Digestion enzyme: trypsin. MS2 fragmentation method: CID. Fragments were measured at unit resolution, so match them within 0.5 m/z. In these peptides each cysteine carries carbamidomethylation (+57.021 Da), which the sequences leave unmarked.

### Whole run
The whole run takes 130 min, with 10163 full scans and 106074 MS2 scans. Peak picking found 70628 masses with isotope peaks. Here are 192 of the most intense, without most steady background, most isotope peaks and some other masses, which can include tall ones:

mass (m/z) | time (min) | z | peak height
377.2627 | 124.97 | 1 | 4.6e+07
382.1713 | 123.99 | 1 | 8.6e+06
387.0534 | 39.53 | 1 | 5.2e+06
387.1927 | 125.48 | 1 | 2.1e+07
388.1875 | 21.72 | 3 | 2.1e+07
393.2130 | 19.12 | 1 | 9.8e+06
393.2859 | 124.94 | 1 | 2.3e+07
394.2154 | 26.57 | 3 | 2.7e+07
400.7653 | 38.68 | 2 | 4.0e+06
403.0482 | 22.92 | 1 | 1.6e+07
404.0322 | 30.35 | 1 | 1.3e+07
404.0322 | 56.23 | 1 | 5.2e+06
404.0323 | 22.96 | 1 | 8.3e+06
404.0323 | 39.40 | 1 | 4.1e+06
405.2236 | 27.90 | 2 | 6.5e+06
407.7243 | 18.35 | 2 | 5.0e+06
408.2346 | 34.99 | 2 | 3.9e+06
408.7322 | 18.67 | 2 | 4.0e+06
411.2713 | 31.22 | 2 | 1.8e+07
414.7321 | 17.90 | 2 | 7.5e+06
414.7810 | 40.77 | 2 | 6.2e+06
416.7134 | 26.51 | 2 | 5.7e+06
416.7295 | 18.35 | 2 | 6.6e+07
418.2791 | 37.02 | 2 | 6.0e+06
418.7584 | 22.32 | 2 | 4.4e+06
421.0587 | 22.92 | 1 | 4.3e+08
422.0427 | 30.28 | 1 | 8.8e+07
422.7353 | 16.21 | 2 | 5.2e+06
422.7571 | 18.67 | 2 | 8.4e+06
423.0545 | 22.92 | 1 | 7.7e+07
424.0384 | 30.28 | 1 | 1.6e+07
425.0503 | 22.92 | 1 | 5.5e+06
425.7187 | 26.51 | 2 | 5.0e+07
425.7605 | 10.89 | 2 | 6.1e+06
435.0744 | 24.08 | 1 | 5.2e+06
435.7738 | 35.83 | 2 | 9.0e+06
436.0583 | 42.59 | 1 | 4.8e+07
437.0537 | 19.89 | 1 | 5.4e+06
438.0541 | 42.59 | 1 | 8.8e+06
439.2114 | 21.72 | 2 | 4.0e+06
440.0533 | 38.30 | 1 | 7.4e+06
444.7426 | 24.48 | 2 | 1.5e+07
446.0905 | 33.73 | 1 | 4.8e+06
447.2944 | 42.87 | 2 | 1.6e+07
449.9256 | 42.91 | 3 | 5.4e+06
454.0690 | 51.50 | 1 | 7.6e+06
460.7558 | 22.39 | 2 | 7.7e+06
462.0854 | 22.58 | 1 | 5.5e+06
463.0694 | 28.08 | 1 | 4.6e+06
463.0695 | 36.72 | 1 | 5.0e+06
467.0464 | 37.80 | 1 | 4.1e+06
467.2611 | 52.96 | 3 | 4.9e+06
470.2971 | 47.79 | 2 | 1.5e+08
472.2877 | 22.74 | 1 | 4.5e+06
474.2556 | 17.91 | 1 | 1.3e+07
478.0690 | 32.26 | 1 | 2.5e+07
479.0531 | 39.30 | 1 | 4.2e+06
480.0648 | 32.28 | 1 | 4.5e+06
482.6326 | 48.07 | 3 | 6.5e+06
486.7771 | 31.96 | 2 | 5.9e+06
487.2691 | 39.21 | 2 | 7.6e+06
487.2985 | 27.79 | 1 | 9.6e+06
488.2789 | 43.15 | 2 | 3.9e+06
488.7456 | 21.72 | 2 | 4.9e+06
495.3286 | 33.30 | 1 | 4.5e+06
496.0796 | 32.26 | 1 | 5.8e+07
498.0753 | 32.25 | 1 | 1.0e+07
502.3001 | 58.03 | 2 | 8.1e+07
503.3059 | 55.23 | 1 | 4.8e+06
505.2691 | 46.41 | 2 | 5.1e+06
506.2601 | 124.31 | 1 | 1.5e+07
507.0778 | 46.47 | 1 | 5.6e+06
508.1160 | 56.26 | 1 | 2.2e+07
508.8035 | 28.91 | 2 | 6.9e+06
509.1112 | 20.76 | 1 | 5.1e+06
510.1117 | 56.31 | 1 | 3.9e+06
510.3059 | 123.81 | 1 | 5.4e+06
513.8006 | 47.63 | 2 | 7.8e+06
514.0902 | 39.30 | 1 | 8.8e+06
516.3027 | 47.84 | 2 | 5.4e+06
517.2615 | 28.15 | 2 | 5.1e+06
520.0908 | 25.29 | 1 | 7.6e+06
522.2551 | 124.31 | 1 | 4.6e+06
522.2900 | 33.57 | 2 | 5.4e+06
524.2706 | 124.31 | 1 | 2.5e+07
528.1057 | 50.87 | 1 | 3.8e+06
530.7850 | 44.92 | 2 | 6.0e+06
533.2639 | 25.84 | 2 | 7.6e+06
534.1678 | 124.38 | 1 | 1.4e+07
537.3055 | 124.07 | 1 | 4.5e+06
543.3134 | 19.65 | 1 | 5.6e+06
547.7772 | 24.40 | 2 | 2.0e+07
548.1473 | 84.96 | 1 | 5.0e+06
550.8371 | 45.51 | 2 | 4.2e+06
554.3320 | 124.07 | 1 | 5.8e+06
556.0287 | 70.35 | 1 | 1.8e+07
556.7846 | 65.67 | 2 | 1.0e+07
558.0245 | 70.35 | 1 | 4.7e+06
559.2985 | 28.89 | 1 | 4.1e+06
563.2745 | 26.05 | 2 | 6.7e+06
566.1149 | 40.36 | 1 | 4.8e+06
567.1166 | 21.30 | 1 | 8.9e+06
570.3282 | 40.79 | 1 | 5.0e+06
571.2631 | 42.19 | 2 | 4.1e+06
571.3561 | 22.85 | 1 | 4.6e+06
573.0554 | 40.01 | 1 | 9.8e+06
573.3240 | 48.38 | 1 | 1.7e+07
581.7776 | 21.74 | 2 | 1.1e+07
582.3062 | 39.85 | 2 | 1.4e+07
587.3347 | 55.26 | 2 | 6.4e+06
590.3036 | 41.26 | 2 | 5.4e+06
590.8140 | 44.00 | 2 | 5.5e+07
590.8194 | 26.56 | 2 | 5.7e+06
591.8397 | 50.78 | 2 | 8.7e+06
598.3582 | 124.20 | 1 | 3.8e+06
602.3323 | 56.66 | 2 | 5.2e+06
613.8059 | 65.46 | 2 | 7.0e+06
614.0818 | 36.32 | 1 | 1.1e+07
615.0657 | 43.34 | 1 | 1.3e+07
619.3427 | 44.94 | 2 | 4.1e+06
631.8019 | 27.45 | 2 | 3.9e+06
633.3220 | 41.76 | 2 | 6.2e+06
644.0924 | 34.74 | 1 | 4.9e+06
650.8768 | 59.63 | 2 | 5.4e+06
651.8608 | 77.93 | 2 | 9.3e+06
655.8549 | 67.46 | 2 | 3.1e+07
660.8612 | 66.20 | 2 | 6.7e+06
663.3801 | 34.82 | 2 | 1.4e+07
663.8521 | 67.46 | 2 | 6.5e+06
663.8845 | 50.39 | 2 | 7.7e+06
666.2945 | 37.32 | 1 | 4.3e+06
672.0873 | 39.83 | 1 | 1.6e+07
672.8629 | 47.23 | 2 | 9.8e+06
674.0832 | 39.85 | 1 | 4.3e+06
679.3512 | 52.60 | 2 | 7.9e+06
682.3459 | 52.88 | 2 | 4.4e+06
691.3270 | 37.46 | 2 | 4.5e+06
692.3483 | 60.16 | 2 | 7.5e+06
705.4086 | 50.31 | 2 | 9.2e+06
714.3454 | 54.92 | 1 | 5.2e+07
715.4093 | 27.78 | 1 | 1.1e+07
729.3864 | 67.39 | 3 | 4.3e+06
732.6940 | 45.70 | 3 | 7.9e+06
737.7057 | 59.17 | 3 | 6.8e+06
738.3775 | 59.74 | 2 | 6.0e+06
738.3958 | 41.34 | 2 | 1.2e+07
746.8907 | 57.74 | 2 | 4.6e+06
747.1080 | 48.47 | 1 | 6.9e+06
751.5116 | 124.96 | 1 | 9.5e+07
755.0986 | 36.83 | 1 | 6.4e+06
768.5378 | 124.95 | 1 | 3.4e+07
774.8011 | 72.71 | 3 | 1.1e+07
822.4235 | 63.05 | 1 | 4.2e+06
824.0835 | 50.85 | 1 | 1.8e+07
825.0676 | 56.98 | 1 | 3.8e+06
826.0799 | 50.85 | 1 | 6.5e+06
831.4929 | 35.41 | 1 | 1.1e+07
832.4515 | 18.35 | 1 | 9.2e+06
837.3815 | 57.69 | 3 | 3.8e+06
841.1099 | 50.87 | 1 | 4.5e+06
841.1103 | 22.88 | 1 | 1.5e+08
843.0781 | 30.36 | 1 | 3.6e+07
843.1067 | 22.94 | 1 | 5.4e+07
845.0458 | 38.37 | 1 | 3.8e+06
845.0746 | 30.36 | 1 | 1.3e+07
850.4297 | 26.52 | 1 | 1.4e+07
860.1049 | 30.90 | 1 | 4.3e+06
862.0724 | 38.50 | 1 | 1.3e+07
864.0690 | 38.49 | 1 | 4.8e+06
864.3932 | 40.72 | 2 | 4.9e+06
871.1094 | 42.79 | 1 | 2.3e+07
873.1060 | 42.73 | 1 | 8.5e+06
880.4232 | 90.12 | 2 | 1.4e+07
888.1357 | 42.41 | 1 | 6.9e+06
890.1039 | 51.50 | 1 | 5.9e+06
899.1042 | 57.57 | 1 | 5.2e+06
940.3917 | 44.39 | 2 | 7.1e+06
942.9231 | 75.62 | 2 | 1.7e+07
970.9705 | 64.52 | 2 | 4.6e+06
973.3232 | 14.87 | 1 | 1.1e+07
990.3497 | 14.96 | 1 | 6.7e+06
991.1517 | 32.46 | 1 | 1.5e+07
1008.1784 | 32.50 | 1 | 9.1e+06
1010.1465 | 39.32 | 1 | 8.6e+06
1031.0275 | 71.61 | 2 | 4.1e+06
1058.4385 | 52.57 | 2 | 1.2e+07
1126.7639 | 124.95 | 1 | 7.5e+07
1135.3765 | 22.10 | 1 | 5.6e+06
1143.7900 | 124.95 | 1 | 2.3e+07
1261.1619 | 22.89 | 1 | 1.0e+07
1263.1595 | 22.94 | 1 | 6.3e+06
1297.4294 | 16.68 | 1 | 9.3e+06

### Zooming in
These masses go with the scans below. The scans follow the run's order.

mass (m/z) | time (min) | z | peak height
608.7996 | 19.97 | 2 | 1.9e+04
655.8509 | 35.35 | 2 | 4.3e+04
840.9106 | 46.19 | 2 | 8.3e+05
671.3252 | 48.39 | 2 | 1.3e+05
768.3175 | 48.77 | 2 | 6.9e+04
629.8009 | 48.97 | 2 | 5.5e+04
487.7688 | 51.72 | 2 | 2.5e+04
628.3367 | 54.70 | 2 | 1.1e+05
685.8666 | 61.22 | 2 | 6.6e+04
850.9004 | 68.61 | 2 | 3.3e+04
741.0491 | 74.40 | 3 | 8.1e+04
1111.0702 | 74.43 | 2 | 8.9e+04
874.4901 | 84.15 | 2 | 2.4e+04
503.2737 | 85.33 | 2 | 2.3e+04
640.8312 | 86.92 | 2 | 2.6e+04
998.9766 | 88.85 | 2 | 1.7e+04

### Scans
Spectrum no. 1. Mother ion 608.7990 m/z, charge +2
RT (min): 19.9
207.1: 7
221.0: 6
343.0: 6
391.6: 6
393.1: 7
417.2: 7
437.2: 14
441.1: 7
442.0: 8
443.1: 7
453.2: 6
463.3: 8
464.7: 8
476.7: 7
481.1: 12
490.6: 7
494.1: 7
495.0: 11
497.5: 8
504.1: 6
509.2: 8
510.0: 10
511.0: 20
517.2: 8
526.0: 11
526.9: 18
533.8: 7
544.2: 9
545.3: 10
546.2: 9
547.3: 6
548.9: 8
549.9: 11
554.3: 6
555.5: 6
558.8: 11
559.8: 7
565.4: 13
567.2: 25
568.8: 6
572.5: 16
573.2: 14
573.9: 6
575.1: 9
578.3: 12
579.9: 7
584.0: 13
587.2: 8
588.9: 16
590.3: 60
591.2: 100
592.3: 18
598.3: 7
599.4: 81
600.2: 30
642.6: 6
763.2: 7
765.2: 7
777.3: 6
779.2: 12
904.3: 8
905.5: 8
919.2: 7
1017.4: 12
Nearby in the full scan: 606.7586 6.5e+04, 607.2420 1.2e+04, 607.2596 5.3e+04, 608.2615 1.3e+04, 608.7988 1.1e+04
Suggested sequence: AQIEAEASNQR
Certainty: 90%
Fragment matches: 417.2 -> y3, 504.1 -> y4, 509.2 -> y9(2+), 573.2 -> y10(2+), 575.1 -> y5, 599.4 -> precursor-H2O(2+), 904.3 -> y8, 1017.4 -> y9

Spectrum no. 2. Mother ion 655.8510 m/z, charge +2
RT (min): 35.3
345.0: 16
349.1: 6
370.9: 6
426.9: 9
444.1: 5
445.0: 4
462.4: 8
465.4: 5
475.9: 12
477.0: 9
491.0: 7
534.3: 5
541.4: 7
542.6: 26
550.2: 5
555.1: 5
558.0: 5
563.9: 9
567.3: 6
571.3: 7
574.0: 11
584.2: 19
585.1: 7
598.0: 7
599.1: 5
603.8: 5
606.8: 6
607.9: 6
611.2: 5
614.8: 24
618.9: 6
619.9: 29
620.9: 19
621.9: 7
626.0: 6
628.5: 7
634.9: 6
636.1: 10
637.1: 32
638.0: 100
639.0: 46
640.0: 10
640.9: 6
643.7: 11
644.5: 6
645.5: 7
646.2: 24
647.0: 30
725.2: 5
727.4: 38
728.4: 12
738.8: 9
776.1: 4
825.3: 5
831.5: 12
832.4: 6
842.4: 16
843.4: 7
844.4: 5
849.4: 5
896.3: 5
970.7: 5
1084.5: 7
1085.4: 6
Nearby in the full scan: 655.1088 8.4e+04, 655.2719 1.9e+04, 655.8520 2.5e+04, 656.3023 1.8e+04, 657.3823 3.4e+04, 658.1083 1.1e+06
Suggested sequence: IINQDPPALSDK
Certainty: 99%
Fragment matches: 349.1 -> y3, 444.1 -> y4-H2O, 462.4 -> y4, 567.3 -> b5-NH3, 584.2 -> b5, 585.1 -> b5 M+1, 647.0 -> precursor-H2O(2+), 727.4 -> y7, 728.4 -> y7 M+1, 825.3 -> y8-NH3, 831.5 -> b8-H2O, 842.4 -> y8, 843.4 -> y8 M+1, 849.4 -> b8, 1084.5 -> y10, 1085.4 -> y10 M+1

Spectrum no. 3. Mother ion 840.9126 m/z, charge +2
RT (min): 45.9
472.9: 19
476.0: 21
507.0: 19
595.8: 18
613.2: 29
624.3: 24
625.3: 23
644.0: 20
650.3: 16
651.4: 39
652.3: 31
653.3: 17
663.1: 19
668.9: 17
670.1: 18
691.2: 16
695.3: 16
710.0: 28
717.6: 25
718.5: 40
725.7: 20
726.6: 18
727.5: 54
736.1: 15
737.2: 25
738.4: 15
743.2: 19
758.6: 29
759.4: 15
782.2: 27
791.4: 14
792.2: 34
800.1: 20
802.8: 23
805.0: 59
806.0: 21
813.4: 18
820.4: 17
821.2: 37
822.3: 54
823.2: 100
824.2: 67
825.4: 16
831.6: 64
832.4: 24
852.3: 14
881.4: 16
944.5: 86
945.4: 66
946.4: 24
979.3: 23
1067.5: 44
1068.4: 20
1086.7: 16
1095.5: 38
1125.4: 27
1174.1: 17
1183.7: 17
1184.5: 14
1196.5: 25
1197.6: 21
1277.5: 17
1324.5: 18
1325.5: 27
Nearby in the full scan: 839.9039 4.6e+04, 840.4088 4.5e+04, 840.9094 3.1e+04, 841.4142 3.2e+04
Suggested sequence: LLEQENTDLGYDAAK via the M+1 peak
Certainty: 95%
Fragment matches: 613.2 -> b5, 624.3 -> y6, 727.5 -> b6 or y13(2+), 737.2 -> y7, 738.4 -> y7 M+1, 831.6 -> precursor-H2O(2+), 852.3 -> y8, 1067.5 -> y10, 1068.4 -> y10 M+1, 1095.5 -> b10-H2O, 1196.5 -> y11, 1197.6 -> y11 M+1, 1324.5 -> y12

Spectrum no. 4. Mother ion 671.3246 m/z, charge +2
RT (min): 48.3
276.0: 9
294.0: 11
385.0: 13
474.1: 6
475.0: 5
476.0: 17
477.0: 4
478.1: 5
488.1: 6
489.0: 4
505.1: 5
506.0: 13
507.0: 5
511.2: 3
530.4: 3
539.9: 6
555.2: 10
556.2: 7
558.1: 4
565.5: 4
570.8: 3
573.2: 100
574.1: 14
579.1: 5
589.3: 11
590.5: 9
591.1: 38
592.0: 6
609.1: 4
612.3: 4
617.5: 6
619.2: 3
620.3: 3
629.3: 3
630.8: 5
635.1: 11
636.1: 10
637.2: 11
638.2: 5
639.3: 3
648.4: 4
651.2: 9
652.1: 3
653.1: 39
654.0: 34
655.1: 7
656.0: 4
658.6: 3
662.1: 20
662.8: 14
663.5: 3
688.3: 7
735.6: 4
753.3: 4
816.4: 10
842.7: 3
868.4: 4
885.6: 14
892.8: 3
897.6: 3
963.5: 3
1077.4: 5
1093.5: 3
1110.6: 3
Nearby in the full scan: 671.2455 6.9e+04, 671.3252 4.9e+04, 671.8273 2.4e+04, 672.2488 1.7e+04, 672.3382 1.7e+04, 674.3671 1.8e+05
Suggested sequence: YTNFQVDEIGR
Certainty: 99%
Fragment matches: 589.3 -> y5, 637.2 -> b5-NH3, 638.2 -> b5-NH3 M+1, 662.1 -> precursor-H2O(2+), 688.3 -> y6, 753.3 -> b6, 816.4 -> y7, 868.4 -> b7, 963.5 -> y8, 1077.4 -> y9, 1093.5 -> b9-NH3, 1110.6 -> b9

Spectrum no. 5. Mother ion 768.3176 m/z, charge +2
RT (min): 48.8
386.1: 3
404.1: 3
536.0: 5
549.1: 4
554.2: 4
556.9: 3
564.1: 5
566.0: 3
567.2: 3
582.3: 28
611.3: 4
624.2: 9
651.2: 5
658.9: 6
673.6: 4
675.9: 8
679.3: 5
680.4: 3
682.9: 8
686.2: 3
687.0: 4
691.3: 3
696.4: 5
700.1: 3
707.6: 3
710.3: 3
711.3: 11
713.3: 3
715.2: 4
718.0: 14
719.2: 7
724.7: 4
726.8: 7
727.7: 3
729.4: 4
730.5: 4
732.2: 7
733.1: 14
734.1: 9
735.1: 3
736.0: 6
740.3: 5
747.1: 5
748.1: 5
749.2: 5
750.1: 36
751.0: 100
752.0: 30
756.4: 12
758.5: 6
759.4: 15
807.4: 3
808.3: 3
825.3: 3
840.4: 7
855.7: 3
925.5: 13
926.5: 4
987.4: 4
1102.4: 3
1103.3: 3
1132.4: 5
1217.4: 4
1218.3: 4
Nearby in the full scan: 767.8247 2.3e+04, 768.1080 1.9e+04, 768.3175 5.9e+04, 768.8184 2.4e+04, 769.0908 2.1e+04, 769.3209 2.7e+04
Suggested sequence: GNFDDFESGYEQK
Certainty: 99%
Fragment matches: 386.1 -> y3-H2O, 404.1 -> y3, 549.1 -> b5, 567.2 -> y4, 624.2 -> y5, 679.3 -> b6-NH3, 680.4 -> b6-NH3 M+1, 696.4 -> b6, 711.3 -> y6, 759.4 -> precursor-H2O(2+), 807.4 -> b7-H2O, 808.3 -> b7-NH3, 825.3 -> b7, 840.4 -> y7, 987.4 -> y8, 1102.4 -> y9, 1132.4 -> b10, 1217.4 -> y10

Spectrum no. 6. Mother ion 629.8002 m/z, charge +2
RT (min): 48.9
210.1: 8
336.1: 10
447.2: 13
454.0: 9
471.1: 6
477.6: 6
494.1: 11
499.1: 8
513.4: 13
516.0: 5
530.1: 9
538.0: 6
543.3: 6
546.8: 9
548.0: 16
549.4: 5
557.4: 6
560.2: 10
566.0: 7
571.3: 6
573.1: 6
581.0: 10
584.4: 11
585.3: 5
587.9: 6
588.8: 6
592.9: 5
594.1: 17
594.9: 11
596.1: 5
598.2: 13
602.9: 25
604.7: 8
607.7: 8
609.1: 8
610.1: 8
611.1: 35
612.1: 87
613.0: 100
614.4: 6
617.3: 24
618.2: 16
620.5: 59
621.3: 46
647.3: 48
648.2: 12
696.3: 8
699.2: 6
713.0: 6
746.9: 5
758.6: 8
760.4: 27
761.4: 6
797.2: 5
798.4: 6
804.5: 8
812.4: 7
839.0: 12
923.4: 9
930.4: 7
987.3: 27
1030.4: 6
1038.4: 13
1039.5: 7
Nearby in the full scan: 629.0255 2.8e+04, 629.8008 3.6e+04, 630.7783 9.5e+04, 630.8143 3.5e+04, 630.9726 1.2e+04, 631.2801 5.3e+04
Suggested sequence: GYDYLSINDAK
Certainty: 99%
Fragment matches: 336.1 -> b3, 447.2 -> y4, 471.1 -> a4, 499.1 -> b4, 543.3 -> y5-NH3, 560.2 -> y5, 612.1 -> b5, 620.5 -> precursor-H2O(2+), 647.3 -> y6, 648.2 -> y6 M+1, 699.2 -> b6, 760.4 -> y7, 761.4 -> y7 M+1, 812.4 -> b7, 923.4 -> y8, 1038.4 -> y9, 1039.5 -> y9 M+1

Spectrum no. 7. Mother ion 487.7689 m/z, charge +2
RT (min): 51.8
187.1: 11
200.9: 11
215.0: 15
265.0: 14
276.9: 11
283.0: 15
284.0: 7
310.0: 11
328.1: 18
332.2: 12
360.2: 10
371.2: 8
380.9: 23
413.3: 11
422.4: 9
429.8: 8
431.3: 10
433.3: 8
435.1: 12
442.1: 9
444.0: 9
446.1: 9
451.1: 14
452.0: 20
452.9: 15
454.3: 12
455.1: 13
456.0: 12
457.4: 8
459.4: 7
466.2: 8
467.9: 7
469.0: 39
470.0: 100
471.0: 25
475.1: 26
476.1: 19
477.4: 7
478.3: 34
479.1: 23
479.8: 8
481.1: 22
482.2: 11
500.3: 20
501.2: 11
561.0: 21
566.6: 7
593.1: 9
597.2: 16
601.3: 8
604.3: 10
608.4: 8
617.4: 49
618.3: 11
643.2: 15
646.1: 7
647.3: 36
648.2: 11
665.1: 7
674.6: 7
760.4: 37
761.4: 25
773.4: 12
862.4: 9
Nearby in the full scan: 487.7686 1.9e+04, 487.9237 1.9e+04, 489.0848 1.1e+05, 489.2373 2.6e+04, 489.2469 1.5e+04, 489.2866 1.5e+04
Suggested sequence: DVLFEPVR
Certainty: 80%
Fragment matches: 187.1 -> a2, 215.0 -> b2, 328.1 -> b3, 371.2 -> y3, 475.1 -> b4, 478.3 -> precursor-H2O(2+), 500.3 -> y4, 604.3 -> b5, 647.3 -> y5, 648.2 -> y5 M+1, 760.4 -> y6

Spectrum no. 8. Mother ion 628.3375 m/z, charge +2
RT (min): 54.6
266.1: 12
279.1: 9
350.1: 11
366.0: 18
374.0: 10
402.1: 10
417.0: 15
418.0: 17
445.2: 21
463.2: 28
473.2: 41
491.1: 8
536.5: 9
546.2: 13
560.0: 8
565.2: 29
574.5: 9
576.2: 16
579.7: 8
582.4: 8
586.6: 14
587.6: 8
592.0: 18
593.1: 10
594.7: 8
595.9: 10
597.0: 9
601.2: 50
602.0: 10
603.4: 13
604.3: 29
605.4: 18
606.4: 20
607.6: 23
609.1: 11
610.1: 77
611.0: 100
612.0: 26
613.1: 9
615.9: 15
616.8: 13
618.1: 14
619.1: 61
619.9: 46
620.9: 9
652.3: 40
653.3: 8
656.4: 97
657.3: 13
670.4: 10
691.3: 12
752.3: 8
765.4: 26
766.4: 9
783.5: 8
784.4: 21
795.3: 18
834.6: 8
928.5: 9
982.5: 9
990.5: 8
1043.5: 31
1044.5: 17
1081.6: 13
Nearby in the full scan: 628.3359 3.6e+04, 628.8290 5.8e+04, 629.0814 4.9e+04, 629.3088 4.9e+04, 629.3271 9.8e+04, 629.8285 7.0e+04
Suggested sequence: LVDYLSYQVR
Certainty: 99%
Fragment matches: 402.1 -> y3, 463.2 -> a4, 473.2 -> b4-H2O, 491.1 -> b4, 565.2 -> y4, 604.3 -> b5, 619.1 -> precursor-H2O(2+), 652.3 -> y5, 653.3 -> y5 M+1, 691.3 -> b6, 765.4 -> y6, 766.4 -> y6 M+1, 928.5 -> y7, 982.5 -> b8, 1043.5 -> y8, 1044.5 -> y8 M+1, 1081.6 -> b9

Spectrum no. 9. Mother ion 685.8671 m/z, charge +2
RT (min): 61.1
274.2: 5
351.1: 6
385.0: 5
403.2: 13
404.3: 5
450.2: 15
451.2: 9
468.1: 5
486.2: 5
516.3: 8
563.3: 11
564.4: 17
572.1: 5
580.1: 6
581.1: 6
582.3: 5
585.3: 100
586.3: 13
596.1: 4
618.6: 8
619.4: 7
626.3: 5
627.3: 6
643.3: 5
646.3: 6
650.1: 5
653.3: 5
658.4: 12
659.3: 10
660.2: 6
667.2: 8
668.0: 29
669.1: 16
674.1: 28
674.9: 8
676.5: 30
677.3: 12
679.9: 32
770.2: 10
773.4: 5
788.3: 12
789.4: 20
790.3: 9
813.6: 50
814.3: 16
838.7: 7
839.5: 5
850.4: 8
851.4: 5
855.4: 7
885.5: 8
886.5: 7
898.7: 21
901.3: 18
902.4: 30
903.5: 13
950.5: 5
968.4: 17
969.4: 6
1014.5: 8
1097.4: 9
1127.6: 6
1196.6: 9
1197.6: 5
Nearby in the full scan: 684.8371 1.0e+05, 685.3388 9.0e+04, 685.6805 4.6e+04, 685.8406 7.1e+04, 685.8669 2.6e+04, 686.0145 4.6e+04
Suggested sequence: DQLEQQLLEVR
Certainty: 99%
Fragment matches: 274.2 -> y2, 403.2 -> y3, 404.3 -> y3 M+1, 468.1 -> b4-H2O, 486.2 -> b4, 516.3 -> y4, 564.4 -> y9(2+), 855.4 -> b7, 885.5 -> y7, 950.5 -> b8-H2O, 968.4 -> b8, 969.4 -> b8 M+1, 1014.5 -> y8, 1097.4 -> b9, 1127.6 -> y9, 1196.6 -> b10, 1197.6 -> b10 M+1

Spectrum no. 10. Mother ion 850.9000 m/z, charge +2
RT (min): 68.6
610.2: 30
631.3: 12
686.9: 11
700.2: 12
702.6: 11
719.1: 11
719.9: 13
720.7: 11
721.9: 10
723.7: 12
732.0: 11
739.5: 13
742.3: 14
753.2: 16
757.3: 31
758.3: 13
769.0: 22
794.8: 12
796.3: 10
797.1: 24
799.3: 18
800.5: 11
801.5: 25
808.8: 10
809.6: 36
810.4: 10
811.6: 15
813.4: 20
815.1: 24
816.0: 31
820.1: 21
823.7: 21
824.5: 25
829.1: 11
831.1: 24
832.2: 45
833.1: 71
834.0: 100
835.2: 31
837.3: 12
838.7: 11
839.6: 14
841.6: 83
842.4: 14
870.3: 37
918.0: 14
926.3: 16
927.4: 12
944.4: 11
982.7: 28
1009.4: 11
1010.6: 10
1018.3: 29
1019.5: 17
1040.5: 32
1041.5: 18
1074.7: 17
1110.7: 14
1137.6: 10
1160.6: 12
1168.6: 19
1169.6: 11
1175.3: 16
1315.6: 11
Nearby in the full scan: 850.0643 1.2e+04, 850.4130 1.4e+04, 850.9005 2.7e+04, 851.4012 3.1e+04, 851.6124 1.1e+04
Suggested sequence: EANAFQGLLFSDTCK
Certainty: 90%
Fragment matches: 610.2 -> y5, 700.2 -> b7-H2O, 757.3 -> y6, 758.3 -> y6 M+1, 813.4 -> b8-H2O, 841.6 -> precursor-H2O(2+), 870.3 -> y7, 944.4 -> b9, 1040.5 -> y9, 1041.5 -> y9 M+1, 1168.6 -> y10, 1169.6 -> y10 M+1, 1315.6 -> y11

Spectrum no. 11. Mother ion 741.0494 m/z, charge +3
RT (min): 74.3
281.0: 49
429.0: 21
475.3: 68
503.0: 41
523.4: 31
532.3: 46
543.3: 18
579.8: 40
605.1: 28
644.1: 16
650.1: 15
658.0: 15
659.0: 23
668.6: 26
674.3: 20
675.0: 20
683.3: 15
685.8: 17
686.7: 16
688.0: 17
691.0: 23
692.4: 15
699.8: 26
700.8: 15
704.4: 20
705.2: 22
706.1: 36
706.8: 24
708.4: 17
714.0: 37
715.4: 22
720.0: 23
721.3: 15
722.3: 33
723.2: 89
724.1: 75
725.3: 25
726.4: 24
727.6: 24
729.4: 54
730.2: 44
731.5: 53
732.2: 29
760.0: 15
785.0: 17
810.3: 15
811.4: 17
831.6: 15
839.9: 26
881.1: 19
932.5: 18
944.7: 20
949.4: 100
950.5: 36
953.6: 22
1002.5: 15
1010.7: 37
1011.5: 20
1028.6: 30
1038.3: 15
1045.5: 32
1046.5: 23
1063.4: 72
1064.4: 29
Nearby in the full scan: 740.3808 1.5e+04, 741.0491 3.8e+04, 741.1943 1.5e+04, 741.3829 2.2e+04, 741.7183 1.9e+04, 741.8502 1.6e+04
Suggested sequence: SIVGSVTSSNLLNPQDDLSFK
Certainty: 90%
Fragment matches: 475.3 -> y8(2+), 523.4 -> b11(2+), 532.3 -> y9(2+), 543.3 -> b6, 579.8 -> b12(2+), 685.8 -> b14(2+), 731.5 -> b8, 839.9 -> y15(2+), 949.4 -> y8, 950.5 -> y8 M+1, 1038.3 -> b20(2+), 1045.5 -> b11, 1046.5 -> b11 M+1, 1063.4 -> y9, 1064.4 -> y9 M+1

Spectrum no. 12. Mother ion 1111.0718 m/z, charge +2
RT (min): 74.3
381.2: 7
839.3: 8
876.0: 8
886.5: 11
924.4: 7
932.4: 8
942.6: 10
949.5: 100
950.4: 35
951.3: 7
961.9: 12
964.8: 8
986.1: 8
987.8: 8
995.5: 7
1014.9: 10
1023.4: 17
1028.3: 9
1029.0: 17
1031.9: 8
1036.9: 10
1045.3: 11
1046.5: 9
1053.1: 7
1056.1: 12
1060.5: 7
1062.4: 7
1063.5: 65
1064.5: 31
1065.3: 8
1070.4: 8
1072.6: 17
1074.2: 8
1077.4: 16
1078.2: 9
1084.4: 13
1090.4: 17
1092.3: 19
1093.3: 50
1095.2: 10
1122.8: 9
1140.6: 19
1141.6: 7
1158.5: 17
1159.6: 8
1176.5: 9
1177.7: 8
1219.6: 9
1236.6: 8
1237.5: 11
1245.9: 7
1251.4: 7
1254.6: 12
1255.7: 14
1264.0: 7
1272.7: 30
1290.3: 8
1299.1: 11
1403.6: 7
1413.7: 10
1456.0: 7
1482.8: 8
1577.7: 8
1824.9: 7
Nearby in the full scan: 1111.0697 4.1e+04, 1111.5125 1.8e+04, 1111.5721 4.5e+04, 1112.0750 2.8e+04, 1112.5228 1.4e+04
Suggested sequence: SIVGSVTSSNLLNPQDDLSFK
Certainty: 90%
Fragment matches: 381.2 -> y3, 949.5 -> y8, 950.4 -> y8 M+1, 1063.5 -> y9, 1064.5 -> y9 M+1, 1140.6 -> b12-H2O, 1158.5 -> b12 or y10-H2O, 1176.5 -> y10, 1177.7 -> y10 M+1, 1254.6 -> b13-H2O, 1255.7 -> b13-NH3, 1272.7 -> b13, 1403.6 -> y12, 1577.7 -> y14

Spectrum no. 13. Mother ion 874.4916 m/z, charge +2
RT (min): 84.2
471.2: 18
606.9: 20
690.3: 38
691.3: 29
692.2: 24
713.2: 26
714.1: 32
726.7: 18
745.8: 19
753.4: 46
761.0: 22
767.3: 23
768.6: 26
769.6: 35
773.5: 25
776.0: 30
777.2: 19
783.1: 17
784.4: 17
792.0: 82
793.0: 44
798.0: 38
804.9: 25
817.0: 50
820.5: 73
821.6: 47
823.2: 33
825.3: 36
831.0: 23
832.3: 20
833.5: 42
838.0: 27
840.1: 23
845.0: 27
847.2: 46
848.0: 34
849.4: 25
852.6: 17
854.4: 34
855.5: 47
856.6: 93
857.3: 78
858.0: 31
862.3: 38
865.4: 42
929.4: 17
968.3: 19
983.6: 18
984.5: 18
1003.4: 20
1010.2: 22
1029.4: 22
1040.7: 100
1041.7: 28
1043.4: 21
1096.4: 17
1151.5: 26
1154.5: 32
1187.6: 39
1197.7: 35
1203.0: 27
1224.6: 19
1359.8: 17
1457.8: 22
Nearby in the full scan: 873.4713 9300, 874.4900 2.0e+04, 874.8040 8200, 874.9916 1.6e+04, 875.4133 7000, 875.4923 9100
Suggested sequence: ELFGNFGPITSVIVVR
Certainty: 90%
Fragment matches: 690.3 -> b6-H2O, 753.4 -> y14(2+), 773.5 -> y7, 862.3 -> b8, 865.4 -> precursor-H2O(2+), 983.6 -> y9, 1040.7 -> y10, 1041.7 -> y10 M+1, 1187.6 -> y11, 1457.8 -> b14-NH3

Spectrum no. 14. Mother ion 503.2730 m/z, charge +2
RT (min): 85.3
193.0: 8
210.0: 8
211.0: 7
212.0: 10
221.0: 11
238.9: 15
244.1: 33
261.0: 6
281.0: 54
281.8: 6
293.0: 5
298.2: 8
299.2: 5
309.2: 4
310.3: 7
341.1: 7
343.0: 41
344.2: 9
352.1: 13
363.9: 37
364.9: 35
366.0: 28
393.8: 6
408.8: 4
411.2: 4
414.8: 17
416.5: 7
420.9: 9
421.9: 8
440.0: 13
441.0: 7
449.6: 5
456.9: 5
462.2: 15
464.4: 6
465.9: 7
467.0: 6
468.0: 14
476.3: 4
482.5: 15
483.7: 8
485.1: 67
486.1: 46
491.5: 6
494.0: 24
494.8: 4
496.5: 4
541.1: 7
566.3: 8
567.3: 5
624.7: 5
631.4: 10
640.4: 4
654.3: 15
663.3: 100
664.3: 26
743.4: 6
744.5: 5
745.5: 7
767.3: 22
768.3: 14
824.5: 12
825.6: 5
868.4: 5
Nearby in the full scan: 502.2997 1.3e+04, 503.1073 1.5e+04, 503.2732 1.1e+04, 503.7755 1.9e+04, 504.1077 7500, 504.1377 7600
Suggested sequence: GWVPTLLGY
Certainty: 70%
Next best: GWVPTLIGY 25%
Leucine and isoleucine cannot be told apart here.
Fragment matches (best match): 221.0 -> y2-H2O, 238.9 -> y2, 244.1 -> b2, 343.0 -> b3, 352.1 -> y3, 440.0 -> b4, 494.0 -> precursor-H2O(2+), 541.1 -> b5, 566.3 -> y5, 654.3 -> b6, 663.3 -> y6, 664.3 -> y6 M+1, 767.3 -> b7, 768.3 -> b7 M+1

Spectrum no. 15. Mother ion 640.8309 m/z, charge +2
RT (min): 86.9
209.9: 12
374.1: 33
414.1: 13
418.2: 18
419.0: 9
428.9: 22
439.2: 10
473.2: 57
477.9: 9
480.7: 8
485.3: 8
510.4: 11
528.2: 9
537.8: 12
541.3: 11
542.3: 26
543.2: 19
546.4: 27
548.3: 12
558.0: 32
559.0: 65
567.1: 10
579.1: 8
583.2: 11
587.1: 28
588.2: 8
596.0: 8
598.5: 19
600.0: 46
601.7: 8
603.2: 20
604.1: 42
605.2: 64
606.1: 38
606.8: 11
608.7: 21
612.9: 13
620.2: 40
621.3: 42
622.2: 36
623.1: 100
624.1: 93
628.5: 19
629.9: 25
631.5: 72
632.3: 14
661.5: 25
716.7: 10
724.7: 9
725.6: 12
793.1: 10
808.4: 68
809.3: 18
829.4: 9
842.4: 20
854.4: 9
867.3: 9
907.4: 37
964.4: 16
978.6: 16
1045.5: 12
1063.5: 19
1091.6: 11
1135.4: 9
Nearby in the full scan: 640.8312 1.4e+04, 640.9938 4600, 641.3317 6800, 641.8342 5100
Suggested sequence: [Acetyl]-M[Oxidation]LAVFDQTVAK
Certainty: 99%
Fragment matches: 374.1 -> b3, 418.2 -> y4, 473.2 -> b4, 528.2 -> y5-H2O, 546.4 -> y5, 620.2 -> b5, 631.5 -> precursor-H2O(2+), 661.5 -> y6, 808.4 -> y7, 809.3 -> y7 M+1, 907.4 -> y8, 964.4 -> b8, 978.6 -> y9, 1045.5 -> b9-H2O, 1063.5 -> b9, 1091.6 -> y10

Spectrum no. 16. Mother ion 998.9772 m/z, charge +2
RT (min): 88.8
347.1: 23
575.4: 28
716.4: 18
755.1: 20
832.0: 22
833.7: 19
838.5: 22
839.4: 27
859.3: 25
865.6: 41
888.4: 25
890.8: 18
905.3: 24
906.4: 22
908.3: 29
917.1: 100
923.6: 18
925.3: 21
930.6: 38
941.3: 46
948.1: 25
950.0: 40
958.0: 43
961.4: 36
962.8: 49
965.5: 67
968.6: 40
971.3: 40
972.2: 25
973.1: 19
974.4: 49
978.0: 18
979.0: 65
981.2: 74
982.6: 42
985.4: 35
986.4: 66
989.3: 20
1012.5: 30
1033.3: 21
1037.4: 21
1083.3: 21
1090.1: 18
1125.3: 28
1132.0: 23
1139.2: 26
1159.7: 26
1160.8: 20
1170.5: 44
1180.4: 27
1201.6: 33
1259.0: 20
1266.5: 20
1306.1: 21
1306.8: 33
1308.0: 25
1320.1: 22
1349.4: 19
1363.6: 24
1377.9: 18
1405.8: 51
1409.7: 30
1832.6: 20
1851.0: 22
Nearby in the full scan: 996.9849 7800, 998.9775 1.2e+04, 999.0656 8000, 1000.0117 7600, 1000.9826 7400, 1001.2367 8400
Suggested sequence: FAGSQEAFFSSFVNSMIK
Certainty: 90%
Fragment matches: 575.4 -> y5-NH3, 838.5 -> b8 or y7, 925.3 -> y8 or y17(2+), 985.4 -> b9, 1012.5 -> y9, 1159.7 -> y10 or b11, 1306.8 -> y11, 1377.9 -> y12, 1405.8 -> b13, 1851.0 -> b17

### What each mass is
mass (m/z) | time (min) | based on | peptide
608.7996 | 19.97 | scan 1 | AQIEAEASNQR
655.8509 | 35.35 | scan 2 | IINQDPPALSDK
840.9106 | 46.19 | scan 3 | LLEQENTDLGYDAAK via the M+1 peak
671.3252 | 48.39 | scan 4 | YTNFQVDEIGR
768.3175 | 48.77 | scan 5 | GNFDDFESGYEQK
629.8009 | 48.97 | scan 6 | GYDYLSINDAK
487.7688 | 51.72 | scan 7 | DVLFEPVR (uncertain)
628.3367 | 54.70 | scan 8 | LVDYLSYQVR
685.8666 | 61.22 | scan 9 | DQLEQQLLEVR
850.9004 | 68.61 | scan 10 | EANAFQGLLFSDTCK
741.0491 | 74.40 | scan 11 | SIVGSVTSSNLLNPQDDLSFK
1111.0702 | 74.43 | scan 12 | SIVGSVTSSNLLNPQDDLSFK
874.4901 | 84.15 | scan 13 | ELFGNFGPITSVIVVR
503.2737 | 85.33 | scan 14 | GWVPTLLGY (I or L uncertain)
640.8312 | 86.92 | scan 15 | [Acetyl]-M[Oxidation]LAVFDQTVAK
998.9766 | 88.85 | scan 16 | FAGSQEAFFSSFVNSMIK